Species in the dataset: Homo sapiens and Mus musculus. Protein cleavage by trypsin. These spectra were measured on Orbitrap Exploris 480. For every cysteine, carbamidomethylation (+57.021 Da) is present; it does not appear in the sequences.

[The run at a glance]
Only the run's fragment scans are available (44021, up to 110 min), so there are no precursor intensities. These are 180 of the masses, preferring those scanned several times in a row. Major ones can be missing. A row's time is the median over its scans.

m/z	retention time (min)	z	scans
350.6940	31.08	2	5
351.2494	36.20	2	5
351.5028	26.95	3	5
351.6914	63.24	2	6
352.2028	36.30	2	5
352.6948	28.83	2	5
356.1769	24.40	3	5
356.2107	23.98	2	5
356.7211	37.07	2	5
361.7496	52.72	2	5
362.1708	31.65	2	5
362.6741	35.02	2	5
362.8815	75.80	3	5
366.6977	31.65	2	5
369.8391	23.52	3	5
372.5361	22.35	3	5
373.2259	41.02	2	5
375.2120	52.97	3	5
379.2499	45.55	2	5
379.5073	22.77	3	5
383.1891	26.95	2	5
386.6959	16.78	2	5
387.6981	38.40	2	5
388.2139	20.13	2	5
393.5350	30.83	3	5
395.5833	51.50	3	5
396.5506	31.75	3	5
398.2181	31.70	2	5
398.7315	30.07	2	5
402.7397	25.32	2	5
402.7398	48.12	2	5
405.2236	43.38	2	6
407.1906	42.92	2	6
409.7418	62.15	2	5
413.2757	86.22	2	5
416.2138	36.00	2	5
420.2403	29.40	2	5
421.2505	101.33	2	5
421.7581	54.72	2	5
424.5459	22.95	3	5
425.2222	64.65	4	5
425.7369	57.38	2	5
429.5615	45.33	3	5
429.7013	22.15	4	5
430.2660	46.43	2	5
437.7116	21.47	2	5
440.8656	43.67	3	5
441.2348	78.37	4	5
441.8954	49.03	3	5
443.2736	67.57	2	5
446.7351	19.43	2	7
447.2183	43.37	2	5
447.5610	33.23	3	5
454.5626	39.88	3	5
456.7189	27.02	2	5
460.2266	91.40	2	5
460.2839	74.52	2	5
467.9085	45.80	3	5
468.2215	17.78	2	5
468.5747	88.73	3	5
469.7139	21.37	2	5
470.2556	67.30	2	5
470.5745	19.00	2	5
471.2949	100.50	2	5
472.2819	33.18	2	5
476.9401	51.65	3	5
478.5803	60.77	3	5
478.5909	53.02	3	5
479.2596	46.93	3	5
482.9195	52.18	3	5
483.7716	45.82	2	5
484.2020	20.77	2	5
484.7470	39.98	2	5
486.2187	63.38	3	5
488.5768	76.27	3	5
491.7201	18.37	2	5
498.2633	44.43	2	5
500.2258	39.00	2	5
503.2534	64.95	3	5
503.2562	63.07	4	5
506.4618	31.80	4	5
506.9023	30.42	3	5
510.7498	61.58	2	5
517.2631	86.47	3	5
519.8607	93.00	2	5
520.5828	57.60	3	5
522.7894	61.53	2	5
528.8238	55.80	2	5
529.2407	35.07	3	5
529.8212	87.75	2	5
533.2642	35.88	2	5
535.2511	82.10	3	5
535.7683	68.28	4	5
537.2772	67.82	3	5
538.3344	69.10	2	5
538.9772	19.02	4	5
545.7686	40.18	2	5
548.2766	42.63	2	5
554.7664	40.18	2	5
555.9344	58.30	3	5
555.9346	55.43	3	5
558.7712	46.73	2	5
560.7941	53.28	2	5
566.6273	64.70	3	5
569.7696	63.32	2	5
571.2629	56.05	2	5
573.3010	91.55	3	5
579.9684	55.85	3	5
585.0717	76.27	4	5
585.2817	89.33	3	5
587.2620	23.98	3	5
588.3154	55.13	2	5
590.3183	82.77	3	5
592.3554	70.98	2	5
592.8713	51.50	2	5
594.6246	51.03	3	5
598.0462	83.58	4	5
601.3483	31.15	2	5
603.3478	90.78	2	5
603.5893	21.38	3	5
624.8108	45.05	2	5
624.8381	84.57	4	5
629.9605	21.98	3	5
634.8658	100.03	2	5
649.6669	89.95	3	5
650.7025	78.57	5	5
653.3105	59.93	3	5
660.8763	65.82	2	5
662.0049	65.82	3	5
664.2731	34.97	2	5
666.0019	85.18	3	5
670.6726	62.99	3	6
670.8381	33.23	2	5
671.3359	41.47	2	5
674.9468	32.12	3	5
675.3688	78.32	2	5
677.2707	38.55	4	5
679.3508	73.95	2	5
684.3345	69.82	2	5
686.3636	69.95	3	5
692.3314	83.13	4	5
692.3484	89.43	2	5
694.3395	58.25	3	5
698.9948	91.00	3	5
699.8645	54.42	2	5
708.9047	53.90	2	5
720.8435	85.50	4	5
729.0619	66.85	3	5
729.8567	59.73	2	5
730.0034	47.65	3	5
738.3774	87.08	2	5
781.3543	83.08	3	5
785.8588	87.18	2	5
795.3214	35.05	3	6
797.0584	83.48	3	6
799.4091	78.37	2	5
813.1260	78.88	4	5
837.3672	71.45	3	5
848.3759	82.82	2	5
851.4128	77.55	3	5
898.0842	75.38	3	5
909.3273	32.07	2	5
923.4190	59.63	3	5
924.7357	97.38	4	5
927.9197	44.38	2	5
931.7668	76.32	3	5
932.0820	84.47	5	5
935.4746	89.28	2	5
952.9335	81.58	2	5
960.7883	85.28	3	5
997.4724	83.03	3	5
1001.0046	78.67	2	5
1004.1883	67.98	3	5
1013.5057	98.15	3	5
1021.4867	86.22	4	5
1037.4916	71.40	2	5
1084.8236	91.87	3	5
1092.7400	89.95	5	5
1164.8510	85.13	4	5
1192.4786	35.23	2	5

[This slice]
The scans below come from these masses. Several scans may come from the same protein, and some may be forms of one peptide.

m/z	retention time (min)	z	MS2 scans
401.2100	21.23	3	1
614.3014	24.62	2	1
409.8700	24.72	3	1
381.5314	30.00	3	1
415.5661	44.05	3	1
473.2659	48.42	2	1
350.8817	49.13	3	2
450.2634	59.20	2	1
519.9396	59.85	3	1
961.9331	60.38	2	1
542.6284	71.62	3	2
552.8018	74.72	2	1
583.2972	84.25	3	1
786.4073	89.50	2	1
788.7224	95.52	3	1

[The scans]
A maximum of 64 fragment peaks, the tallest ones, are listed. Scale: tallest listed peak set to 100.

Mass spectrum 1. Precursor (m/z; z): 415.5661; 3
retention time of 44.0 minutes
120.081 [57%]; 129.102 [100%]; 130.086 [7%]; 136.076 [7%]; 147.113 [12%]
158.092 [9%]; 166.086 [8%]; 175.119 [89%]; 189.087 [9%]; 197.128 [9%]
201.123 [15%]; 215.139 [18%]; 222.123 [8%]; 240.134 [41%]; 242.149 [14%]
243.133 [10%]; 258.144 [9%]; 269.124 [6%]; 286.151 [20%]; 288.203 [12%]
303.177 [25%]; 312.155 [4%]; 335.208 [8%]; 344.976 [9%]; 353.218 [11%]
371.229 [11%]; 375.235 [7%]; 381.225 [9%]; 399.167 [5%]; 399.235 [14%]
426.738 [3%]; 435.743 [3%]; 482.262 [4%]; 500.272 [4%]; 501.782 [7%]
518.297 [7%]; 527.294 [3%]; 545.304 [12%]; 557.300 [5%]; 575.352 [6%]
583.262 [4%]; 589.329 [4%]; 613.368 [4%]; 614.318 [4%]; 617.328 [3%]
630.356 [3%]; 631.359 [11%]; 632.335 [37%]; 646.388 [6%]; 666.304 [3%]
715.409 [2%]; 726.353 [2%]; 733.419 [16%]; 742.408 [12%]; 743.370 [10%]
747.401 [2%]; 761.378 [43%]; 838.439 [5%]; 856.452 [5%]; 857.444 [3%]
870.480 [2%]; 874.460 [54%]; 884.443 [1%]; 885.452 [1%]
Fragment annotation:
y1-NH3 158.092
y1 175.119
a2 215.139
EK-H2O internal 240.134
IQ internal 242.149
b2 243.133
EK internal 258.144
y2-NH3 286.151
y2 303.177
b3-H2O 353.218
b3 371.229
y3-NH3 399.235
EKLE internal 500.272
y8(2+) 501.782
y4-H2O 527.294
y4 545.304
y9-H2O(2+) 557.300
y5 632.335
y6-H2O 743.370
y6 761.378
y7-H2O 856.452
y7 874.460
Top hit: IEKLESEIQR - almost certain, 99%
From: Angiomotin-like protein 2 (AMOTL2, Q9Y2J4)

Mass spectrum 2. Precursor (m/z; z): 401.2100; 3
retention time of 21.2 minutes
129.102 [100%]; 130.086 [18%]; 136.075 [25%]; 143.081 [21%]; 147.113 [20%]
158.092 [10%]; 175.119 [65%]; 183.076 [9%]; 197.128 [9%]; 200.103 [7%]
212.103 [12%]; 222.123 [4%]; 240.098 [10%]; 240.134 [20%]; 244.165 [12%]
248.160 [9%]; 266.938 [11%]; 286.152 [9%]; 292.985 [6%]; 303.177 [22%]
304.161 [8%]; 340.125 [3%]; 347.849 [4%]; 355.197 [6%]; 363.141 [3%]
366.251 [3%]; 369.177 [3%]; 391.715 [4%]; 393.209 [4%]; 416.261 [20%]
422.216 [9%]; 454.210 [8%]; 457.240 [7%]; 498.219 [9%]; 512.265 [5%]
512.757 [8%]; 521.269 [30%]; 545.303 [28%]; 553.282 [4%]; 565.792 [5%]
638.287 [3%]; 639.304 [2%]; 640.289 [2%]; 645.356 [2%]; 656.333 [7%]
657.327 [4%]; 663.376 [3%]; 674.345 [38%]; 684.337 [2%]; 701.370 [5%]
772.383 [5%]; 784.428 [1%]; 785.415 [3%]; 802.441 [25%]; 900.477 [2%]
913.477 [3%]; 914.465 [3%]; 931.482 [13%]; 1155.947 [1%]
Fragment annotation:
b2 143.081
y1-NH3 158.092
y1 175.119
AQ internal 200.103
y2-NH3 286.152
y2 303.177
y6-NH3(2+) 393.209
y3 416.261
y7-H2O(2+) 457.240
y8-H2O(2+) 521.269
y4 545.303
y9(2+) 565.792
b6-H2O 639.304
b6-NH3 640.289
y5-H2O 656.333
y5 674.345
y6-H2O 784.428
y6-NH3 785.415
y6 802.441
y7-H2O 913.477
y7-NH3 914.465
y7 931.482
Top hit: AAQEKEELQR - almost certain, 99%
From: Coiled-coil domain-containing protein 39 (CCDC39, Q9UFE4)

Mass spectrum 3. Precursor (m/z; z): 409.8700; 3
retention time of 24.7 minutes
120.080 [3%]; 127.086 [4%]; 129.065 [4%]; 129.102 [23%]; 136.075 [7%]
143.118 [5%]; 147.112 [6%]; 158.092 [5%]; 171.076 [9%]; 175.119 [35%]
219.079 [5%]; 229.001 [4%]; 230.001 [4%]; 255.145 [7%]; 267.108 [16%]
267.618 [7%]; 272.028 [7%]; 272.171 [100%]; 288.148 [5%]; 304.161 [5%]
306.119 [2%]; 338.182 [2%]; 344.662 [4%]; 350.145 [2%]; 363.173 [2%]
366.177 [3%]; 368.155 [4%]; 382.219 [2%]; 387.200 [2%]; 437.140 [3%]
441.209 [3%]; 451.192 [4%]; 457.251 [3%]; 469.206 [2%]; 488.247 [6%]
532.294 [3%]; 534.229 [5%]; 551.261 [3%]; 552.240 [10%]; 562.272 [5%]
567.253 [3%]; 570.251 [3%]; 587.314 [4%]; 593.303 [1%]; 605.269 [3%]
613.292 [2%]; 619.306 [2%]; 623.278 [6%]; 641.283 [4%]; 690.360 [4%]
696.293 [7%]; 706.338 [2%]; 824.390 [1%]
Fragment annotation:
y1-NH3 158.092
y1 175.119
y2-NH3 255.145
b2 267.108
y2 272.171
b3-H2O 350.145
b3 368.155
y3 387.200
a4 441.209
b4-H2O 451.192
b4 469.206
y4 488.247
b5-H2O 552.240
b5 570.251
y5 587.314
a6 613.292
b6-H2O 623.278
b6 641.283
Top hit: HETTTAVTDPR - almost certain, 99%
From: Angiomotin-like protein 2 (AMOTL2, Q9Y2J4)

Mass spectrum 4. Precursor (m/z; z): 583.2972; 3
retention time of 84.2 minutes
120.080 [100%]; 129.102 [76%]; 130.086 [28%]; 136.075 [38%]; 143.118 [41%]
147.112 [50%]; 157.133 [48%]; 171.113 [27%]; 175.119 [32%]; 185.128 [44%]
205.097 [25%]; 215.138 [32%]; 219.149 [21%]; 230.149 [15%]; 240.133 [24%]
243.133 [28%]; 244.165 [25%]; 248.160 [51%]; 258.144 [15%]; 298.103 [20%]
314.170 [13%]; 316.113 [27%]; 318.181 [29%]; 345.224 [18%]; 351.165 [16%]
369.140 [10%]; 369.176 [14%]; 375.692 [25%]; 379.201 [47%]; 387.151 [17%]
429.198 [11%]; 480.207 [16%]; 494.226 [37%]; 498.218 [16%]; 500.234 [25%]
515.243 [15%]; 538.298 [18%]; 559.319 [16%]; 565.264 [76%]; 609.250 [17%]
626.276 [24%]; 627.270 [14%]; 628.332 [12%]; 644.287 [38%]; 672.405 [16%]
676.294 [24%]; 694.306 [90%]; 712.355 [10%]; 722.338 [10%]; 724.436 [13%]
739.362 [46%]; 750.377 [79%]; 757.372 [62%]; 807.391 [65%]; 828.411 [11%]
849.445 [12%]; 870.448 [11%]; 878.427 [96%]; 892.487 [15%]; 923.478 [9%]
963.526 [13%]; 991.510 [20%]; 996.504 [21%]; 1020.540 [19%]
Fragment annotation:
y1-H2O 129.102
y1-NH3 130.086
y1 147.112
LA-CO internal 157.133
LA internal 185.128
LE-CO internal 215.138
a2 230.149
b2-H2O 240.133
LE internal 243.133
y2 248.160
b2 258.144
EAD-H2O internal 298.103
ALE internal 314.170
EAD internal 316.113
EEQ-H2O internal 369.140
b3-H2O 369.176
y3 379.201
EEQ internal 387.151
LEAD internal 429.198
y4 494.226
b4-H2O 498.218
EEQI internal 500.234
KEEQ internal 515.243
y5 565.264
b5-H2O 626.276
b5 644.287
y6-H2O 676.294
y6 694.306
b6-H2O 739.362
b6 757.372
y7 807.391
b7 870.448
y8 878.427
b8-H2O 923.478
y9 991.510
Top hit: EKEEQILALEADMTK - almost certain, 99%
From: Angiomotin-like protein 2 (AMOTL2, Q9Y2J4)

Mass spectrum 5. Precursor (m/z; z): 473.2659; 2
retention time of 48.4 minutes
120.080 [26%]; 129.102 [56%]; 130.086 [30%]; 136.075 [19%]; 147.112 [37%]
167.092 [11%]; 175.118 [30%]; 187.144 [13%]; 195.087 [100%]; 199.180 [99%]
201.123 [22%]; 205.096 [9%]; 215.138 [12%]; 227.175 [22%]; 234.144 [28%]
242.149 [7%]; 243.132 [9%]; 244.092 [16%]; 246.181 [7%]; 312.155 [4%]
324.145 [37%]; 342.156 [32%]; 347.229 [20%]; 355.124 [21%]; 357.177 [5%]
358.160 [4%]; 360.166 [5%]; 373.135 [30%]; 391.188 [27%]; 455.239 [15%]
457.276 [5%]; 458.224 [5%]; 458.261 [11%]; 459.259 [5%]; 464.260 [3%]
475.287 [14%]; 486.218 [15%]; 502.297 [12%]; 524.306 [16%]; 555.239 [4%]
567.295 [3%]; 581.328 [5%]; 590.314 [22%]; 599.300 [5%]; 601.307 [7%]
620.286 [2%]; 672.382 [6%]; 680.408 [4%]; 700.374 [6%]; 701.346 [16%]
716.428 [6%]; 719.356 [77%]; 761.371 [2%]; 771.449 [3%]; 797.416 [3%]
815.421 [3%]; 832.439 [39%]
Fragment annotation:
y1-H2O 129.102
y1-NH3 130.086
y1 147.112
a2 199.180
LS internal 201.123
LE-CO internal 215.138
b2 227.175
y2 234.144
QL internal 242.149
LE internal 243.132
DQ internal 244.092
y3 347.229
EDQ-H2O internal 355.124
DQL internal 357.177
LED internal 358.160
EDQ internal 373.135
y4-H2O 457.276
y4-NH3 458.261
precursor-H2O(2+) 464.260
y4 475.287
LEDQ internal 486.218
y5 590.314
b5 599.300
y6-H2O 701.346
y6 719.356
y7-NH3 815.421
y7 832.439
Top hit: LLEDQLSK - almost certain, 99%
From: Coiled-coil domain-containing protein 39 (CCDC39, Q9UFE4)

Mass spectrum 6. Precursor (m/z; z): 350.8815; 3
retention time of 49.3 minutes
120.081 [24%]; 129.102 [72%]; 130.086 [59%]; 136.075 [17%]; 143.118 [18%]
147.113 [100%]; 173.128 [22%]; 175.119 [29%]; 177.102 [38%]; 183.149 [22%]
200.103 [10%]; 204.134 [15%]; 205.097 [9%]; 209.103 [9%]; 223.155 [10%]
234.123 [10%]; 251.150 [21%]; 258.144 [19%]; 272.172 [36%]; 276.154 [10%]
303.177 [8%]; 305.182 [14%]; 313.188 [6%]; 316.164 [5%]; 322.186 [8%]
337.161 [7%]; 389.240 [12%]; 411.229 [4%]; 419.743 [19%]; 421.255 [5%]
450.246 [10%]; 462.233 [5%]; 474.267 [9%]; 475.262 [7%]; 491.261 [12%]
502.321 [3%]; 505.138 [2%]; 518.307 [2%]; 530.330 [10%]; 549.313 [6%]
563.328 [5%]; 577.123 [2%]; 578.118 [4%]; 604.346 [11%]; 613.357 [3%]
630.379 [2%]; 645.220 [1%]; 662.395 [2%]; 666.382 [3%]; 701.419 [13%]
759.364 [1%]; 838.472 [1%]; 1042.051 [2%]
Fragment annotation:
y1-H2O 129.102
y1-NH3 130.086
y1 147.113
y2-H2O 258.144
y2 276.154
AQI internal 313.188
LHA internal 322.186
HAQ internal 337.161
y3 389.240
y7-NH3(2+) 411.229
y7(2+) 419.743
b4 421.255
LHAQ internal 450.246
y4 502.321
b5 549.313
y5-NH3 613.357
y5 630.379
b6 662.395
y6 701.419
y7 838.472
Top hit: VLHAQILEK - almost certain, 99%
From: Angiomotin-like protein 2 (AMOTL2, Q9Y2J4)

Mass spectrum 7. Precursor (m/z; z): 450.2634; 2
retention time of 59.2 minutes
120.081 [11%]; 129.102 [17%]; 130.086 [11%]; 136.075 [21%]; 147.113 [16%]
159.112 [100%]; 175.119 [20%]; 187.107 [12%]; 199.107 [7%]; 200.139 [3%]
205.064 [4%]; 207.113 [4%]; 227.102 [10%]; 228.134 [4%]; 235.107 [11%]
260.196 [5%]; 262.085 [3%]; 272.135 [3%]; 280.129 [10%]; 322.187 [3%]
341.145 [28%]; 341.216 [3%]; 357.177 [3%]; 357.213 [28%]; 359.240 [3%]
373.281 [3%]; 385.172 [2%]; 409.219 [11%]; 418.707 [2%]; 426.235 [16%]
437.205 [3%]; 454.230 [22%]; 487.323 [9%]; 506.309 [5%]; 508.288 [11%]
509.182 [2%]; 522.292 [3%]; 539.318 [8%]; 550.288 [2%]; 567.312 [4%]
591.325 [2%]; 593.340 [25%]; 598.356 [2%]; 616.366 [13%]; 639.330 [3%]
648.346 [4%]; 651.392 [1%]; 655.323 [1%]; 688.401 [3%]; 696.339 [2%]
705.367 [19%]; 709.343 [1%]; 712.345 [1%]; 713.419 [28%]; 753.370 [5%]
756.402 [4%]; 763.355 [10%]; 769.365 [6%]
Fragment annotation:
y1-H2O 129.102
y1-NH3 130.086
y1 147.113
a2 159.112
b2 187.107
y2 260.196
PEN internal 341.145
NLL internal 341.216
ENL internal 357.177
y6(2+) 357.213
y3 373.281
PENL internal 454.230
y4 487.323
PENLL internal 567.312
y5-H2O 598.356
y5 616.366
y6 713.419
Top hit: SVPENLLK - almost certain, 99%
From: Aminoacyl tRNA synthase complex-interacting multifunctional protein 2 (AIMP2, Q13155)
Another precursor seems to contribute: M[Oxidation]GGMVSFR (2+, m/z 450.71): y1 175.119, b2 205.064, b3 262.085, y2 322.187, y3 409.219, y4 508.288, y5 639.330, y7 753.370

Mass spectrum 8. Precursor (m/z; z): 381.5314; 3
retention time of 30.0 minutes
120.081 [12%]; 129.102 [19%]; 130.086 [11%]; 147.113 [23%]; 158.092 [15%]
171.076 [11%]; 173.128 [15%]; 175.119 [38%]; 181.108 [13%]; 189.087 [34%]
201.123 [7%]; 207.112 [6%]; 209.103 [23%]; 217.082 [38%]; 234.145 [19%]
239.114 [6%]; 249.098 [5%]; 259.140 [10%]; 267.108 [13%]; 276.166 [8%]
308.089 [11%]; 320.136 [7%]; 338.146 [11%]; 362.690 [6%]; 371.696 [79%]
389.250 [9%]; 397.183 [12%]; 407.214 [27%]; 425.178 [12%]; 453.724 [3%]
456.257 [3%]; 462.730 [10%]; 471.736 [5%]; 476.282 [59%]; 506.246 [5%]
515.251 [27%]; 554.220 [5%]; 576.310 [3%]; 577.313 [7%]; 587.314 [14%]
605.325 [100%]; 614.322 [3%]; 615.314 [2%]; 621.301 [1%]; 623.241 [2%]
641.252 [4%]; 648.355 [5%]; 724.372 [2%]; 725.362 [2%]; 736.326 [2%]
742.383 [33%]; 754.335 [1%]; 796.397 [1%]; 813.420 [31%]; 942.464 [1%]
Fragment annotation:
y1-NH3 158.092
a2 173.128
y1 175.119
AH-CO internal 181.108
SE-CO internal 189.087
b2 201.123
AH internal 209.103
SE internal 217.082
HE-CO internal 239.114
HE-H2O internal 249.098
y2-NH3 259.140
HE internal 267.108
y2 276.166
EAH-H2O internal 320.136
EAH internal 338.146
y6-H2O(2+) 362.690
y6(2+) 371.696
y3 389.250
y7(2+) 407.214
SEAH internal 425.178
y8-H2O(2+) 462.730
y8(2+) 471.736
y4 476.282
y9-H2O(2+) 506.246
y9(2+) 515.251
y5-H2O 587.314
y5 605.325
y6-H2O 724.372
y6-NH3 725.362
b7-H2O 736.326
y6 742.383
b7 754.335
y7-NH3 796.397
y7 813.420
y8 942.464
Top hit: LSEAHESLTR - almost certain, 99%
From: Angiomotin-like protein 2 (AMOTL2, Q9Y2J4)

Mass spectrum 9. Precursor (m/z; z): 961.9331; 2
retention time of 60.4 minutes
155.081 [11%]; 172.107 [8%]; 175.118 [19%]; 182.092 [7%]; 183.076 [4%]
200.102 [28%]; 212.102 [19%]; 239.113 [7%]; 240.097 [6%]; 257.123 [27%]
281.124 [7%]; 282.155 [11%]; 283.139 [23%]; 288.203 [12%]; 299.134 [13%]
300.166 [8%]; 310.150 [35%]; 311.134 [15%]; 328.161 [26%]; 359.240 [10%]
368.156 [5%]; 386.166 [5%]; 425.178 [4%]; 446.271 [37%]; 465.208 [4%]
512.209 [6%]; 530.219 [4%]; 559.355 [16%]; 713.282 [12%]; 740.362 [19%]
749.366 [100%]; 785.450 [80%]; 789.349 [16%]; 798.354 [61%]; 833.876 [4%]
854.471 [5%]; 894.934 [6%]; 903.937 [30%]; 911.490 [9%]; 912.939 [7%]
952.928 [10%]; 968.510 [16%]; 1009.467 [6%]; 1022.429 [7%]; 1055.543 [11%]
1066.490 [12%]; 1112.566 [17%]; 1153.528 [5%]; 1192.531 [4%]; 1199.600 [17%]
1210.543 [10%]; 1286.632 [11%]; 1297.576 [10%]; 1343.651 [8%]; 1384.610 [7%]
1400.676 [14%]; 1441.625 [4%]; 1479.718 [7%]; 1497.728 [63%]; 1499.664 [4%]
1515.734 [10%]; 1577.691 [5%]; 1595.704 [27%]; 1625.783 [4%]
Fragment annotation:
PG internal 155.081
a2 172.107
y1 175.118
b2-H2O 182.092
b2-NH3 183.076
b2 200.102
PGG internal 212.102
b3-H2O 239.113
b3-NH3 240.097
b3 257.123
GAPG internal 283.139
y2 288.203
PGGS internal 299.134
a4 300.166
b4-H2O 310.150
b4-NH3 311.134
b4 328.161
y3 359.240
PGGSS internal 386.166
y4 446.271
b6-NH3 465.208
y5 559.355
y17-H3PO4(2+) 749.366
y7 785.450
y17-H2O(2+) 789.349
y17(2+) 798.354
y18(2+) 833.876
y8-H3PO4 854.471
y9-H3PO4 911.490
precursor-H3PO4(2+) 912.939
precursor-H2O(2+) 952.928
y10-H3PO4 968.510
y9 1009.467
y11-H3PO4 1055.543
y10 1066.490
y12-H3PO4 1112.566
y11 1153.528
y12-H2O 1192.531
y13-H3PO4 1199.600
y12 1210.543
y14-H3PO4 1286.632
y13 1297.576
y15-H3PO4 1343.651
y14 1384.610
y16-H3PO4 1400.676
y15 1441.625
y17-H3PO4 1497.728
y17-H2O 1577.691
y17 1595.704
y19-H3PO4 1625.783
Top hit: QAGAPGGSSGSGGS[Phospho]PELSALR - almost certain, 99%
From: Angiomotin-like protein 2 (AMOTL2, Q9Y2J4)

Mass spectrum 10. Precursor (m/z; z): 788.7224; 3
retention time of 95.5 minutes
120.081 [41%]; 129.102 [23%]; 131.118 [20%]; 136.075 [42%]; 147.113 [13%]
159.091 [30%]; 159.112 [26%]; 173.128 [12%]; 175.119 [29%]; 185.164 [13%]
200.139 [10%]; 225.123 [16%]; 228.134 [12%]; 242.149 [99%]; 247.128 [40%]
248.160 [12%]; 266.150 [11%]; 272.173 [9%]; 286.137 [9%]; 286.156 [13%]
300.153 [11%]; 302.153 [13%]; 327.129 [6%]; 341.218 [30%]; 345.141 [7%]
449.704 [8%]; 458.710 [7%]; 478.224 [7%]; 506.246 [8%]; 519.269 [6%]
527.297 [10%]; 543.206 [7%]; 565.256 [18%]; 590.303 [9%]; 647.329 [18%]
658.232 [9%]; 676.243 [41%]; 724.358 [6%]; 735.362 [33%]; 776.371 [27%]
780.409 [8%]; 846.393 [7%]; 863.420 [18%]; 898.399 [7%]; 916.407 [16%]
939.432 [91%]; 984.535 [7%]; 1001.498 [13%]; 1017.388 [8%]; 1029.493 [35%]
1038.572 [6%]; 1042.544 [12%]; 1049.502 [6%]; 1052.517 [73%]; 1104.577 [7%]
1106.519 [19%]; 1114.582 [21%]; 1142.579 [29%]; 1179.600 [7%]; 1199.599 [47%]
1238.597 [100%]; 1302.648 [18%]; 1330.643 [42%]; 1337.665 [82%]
Fragment annotation:
immonium F 120.081
immonium W 159.091
a2 159.112
y1 175.119
b3-H2O 266.150
y4 478.224
y5 565.256
y7 735.362
y8-NH3 846.393
y8 863.420
y19-NH3(2+) 939.432
y9 1049.502
y10 1106.519
Top hit: SVPSVFAAAAAGTQGWQGLSSSER - highly likely, 90%
From: Angiomotin-like protein 2 (AMOTL2, Q9Y2J4)

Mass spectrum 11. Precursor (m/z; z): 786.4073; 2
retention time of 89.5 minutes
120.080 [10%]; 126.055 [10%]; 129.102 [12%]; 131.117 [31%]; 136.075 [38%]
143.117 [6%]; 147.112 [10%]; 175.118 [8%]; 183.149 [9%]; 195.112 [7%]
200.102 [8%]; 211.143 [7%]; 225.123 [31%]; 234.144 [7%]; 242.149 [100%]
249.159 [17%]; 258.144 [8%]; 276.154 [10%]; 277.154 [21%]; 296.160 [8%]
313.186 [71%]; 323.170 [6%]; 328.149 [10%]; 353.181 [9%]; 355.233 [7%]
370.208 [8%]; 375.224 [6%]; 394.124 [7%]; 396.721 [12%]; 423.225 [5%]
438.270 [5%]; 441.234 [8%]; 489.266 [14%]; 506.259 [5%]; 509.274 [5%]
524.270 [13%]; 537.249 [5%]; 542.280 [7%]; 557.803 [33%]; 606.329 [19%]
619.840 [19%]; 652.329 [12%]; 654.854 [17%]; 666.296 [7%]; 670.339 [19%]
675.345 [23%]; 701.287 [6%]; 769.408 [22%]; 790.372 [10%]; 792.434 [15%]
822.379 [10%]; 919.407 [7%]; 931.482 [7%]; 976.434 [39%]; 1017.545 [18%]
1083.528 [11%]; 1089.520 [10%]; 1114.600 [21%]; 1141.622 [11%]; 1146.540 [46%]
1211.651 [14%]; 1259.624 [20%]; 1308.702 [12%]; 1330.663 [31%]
Fragment annotation:
y1-H2O 129.102
y1 147.112
QA internal 200.102
b2-NH3 225.123
b2 242.149
y2-H2O 258.144
y2 276.154
b3-NH3 296.160
b3 313.186
ALGL internal 355.233
QALG internal 370.208
y3 375.224
y4 489.266
y5 675.345
y6 790.372
y7 919.407
y8 976.434
y9 1089.520
y10 1146.540
y11 1259.624
y12 1330.663
Top hit: IQALGLGEDWNVEK - almost certain, 99%
From: Procollagen-lysine,2-oxoglutarate 5-dioxygenase 1 (PLOD1, Q02809)

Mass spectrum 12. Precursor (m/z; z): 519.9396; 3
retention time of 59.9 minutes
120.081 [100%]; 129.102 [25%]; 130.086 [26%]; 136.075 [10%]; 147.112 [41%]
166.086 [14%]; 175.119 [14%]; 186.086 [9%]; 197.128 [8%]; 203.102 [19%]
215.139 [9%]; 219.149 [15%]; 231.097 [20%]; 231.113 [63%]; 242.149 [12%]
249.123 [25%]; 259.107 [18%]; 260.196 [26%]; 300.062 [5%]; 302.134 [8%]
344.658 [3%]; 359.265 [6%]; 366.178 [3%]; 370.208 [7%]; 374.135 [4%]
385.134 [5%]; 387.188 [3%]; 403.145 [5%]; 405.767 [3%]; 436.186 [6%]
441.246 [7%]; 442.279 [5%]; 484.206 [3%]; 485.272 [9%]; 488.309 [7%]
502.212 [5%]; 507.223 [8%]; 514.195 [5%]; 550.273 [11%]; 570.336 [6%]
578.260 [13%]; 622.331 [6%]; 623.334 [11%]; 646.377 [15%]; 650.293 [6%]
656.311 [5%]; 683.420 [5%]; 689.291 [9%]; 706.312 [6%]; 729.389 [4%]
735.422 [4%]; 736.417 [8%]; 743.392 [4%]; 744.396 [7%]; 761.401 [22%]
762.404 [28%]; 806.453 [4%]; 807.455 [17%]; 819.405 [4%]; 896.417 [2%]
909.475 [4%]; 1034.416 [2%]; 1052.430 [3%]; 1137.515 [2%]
Fragment annotation:
y1-H2O 129.102
y1-NH3 130.086
y1 147.112
b2 242.149
y6-H2O(2+) 344.658
b3 370.208
y3 436.186
b4 441.246
y4 507.223
y5 578.260
y6-NH3 689.291
y6 706.312
y7 819.405
Top hit: LQQALGQLQAACEK - almost certain, 99%
From: Angiomotin-like protein 2 (AMOTL2, Q9Y2J4)

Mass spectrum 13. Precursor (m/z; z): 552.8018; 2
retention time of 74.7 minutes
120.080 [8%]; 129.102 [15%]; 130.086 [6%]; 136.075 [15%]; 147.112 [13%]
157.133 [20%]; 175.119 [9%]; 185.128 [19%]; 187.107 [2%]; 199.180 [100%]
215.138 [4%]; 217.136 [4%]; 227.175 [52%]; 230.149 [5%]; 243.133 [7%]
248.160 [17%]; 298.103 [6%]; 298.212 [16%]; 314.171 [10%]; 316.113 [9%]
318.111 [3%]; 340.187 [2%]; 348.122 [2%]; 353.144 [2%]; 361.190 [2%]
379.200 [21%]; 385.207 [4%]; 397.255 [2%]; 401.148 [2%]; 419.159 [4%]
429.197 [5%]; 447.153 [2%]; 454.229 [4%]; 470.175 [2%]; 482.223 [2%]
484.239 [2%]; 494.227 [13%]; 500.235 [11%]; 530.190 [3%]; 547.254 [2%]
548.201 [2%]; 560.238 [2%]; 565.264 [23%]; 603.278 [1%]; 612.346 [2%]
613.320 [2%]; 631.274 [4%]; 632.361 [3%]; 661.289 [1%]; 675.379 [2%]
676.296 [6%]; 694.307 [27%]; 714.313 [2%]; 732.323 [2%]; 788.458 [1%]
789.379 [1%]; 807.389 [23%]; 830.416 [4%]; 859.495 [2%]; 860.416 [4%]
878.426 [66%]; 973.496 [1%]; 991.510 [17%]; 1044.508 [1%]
Against scan 4, this peptide measures about 643.28 Da lighter. Shared peaks include scan 4's y2, y3, y4, y5, y6, y7, y8 and y9.
Fragment annotation:
y1-H2O 129.102
y1-NH3 130.086
y1 147.112
LA-CO internal 157.133
LA internal 185.128
a2 199.180
LE-CO internal 215.138
b2 227.175
y2-H2O 230.149
LE internal 243.133
y2 248.160
EAD-H2O internal 298.103
b3 298.212
ALE internal 314.171
EAD internal 316.113
ADM internal 318.111
DMT internal 348.122
y3-H2O 361.190
y3 379.200
ALEA internal 385.207
ADMT internal 419.159
LEAD internal 429.197
EADM internal 447.153
y4 494.227
y5-H2O 547.254
y5 565.264
y6-H2O 676.296
y6 694.307
y7-H2O 789.379
y7 807.389
y8-H2O 860.416
y8 878.426
y9-H2O 973.496
y9 991.510
Top hit: ILALEADMTK - almost certain, 99%
From: Angiomotin-like protein 2 (AMOTL2, Q9Y2J4) (or a close relative)

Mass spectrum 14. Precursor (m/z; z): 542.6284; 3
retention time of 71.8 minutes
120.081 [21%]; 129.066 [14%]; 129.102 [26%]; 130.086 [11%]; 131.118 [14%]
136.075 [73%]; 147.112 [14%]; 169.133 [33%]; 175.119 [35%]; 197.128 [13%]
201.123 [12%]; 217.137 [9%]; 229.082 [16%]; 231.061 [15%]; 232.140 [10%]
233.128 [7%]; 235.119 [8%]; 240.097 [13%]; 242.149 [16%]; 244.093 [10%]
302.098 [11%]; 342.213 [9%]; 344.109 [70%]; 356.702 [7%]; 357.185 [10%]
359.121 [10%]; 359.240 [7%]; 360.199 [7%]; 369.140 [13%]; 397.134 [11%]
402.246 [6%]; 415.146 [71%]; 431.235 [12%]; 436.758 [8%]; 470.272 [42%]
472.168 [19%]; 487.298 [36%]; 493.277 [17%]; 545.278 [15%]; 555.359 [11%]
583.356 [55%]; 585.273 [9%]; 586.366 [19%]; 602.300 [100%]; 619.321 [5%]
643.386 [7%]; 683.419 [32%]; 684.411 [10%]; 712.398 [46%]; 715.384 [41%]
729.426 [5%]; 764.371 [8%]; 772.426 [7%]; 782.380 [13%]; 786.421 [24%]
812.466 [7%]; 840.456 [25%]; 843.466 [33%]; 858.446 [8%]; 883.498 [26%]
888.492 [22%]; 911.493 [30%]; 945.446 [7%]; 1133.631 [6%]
Fragment annotation:
y1 175.119
y2 232.140
ALG internal 242.149
b6(2+) 356.702
b3 357.185
y3 360.199
y4 431.235
b4 470.272
y5 545.278
a5 555.359
b5 583.356
y6-NH3 585.273
y6 602.300
b6 712.398
y7 715.384
y8 786.421
a7 812.466
b7 840.456
a8 883.498
b8 911.493
Top hit: RAELLEQALGNAQGR - almost certain, 99%
From: Angiomotin-like protein 2 (AMOTL2, Q9Y2J4)

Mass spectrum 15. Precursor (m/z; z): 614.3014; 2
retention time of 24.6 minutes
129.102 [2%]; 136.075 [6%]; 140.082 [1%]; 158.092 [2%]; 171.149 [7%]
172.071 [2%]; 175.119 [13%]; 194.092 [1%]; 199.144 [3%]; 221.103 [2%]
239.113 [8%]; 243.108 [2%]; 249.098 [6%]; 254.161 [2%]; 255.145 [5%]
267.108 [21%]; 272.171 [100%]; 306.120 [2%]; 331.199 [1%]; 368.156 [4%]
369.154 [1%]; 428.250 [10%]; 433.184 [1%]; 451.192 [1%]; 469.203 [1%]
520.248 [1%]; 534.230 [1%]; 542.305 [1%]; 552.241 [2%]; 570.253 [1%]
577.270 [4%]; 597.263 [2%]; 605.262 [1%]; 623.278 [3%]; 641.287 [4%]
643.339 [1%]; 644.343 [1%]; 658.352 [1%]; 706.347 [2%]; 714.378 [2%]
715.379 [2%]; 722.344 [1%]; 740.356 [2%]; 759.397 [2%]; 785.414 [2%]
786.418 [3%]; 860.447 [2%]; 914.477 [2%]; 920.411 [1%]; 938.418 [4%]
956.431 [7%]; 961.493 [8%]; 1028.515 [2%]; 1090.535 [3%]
Same neutral mass as scan 3, at another charge and at about the same time. Recurring here: that scan's b2, b3, b4, b5, b6, y1 and y2.
Fragment annotation:
y1-NH3 158.092
y1 175.119
a2 239.113
b2-H2O 249.098
y2-H2O 254.161
y2-NH3 255.145
b2 267.108
y2 272.171
b3 368.156
b4-H2O 451.192
b4 469.203
b5-H2O 552.241
b5 570.253
b6-H2O 623.278
b6 641.287
y6 658.352
b7-H2O 722.344
b7 740.356
y7 759.397
y8 860.447
b9-H2O 938.418
b9 956.431
y9 961.493
y10 1090.535
Top hit: HETTTAVTDPR - almost certain, 99%
From: Angiomotin-like protein 2 (AMOTL2, Q9Y2J4)

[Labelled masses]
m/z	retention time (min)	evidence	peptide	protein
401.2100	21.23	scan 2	AAQEKEELQR	CCDC39
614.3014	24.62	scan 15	HETTTAVTDPR	AMOTL2
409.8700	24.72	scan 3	HETTTAVTDPR	AMOTL2
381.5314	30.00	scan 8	LSEAHESLTR	AMOTL2
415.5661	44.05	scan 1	IEKLESEIQR	AMOTL2
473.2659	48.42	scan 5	LLEDQLSK	CCDC39
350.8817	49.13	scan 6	VLHAQILEK	AMOTL2
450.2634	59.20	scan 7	SVPENLLK	AIMP2
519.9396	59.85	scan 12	LQQALGQLQAACEK	AMOTL2
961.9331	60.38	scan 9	QAGAPGGSSGSGGS[Phospho]PELSALR	AMOTL2
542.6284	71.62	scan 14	RAELLEQALGNAQGR	AMOTL2
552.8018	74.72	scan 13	ILALEADMTK	AMOTL2 (or a close relative)
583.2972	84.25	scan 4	EKEEQILALEADMTK	AMOTL2
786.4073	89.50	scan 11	IQALGLGEDWNVEK	PLOD1
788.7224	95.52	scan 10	SVPSVFAAAAAGTQGWQGLSSSER	AMOTL2

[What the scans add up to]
- Scans 1, 3, 4, 6, 8, 9, 10, 12, 13, 14 and 15: 10 peptides of Angiomotin-like protein 2 (AMOTL2, Q9Y2J4). These scans cover residues 220-230, 345-364, 454-468, 489-502, 527-547, 554-568, 631-639 and 667-690 of its 779 residues. 1 of the peptides could also come from a close relative.
- Scans 2 and 5: 2 peptides of Coiled-coil domain-containing protein 39 (CCDC39, Q9UFE4). These scans cover residues 26-33 and 667-676 of its 941 residues.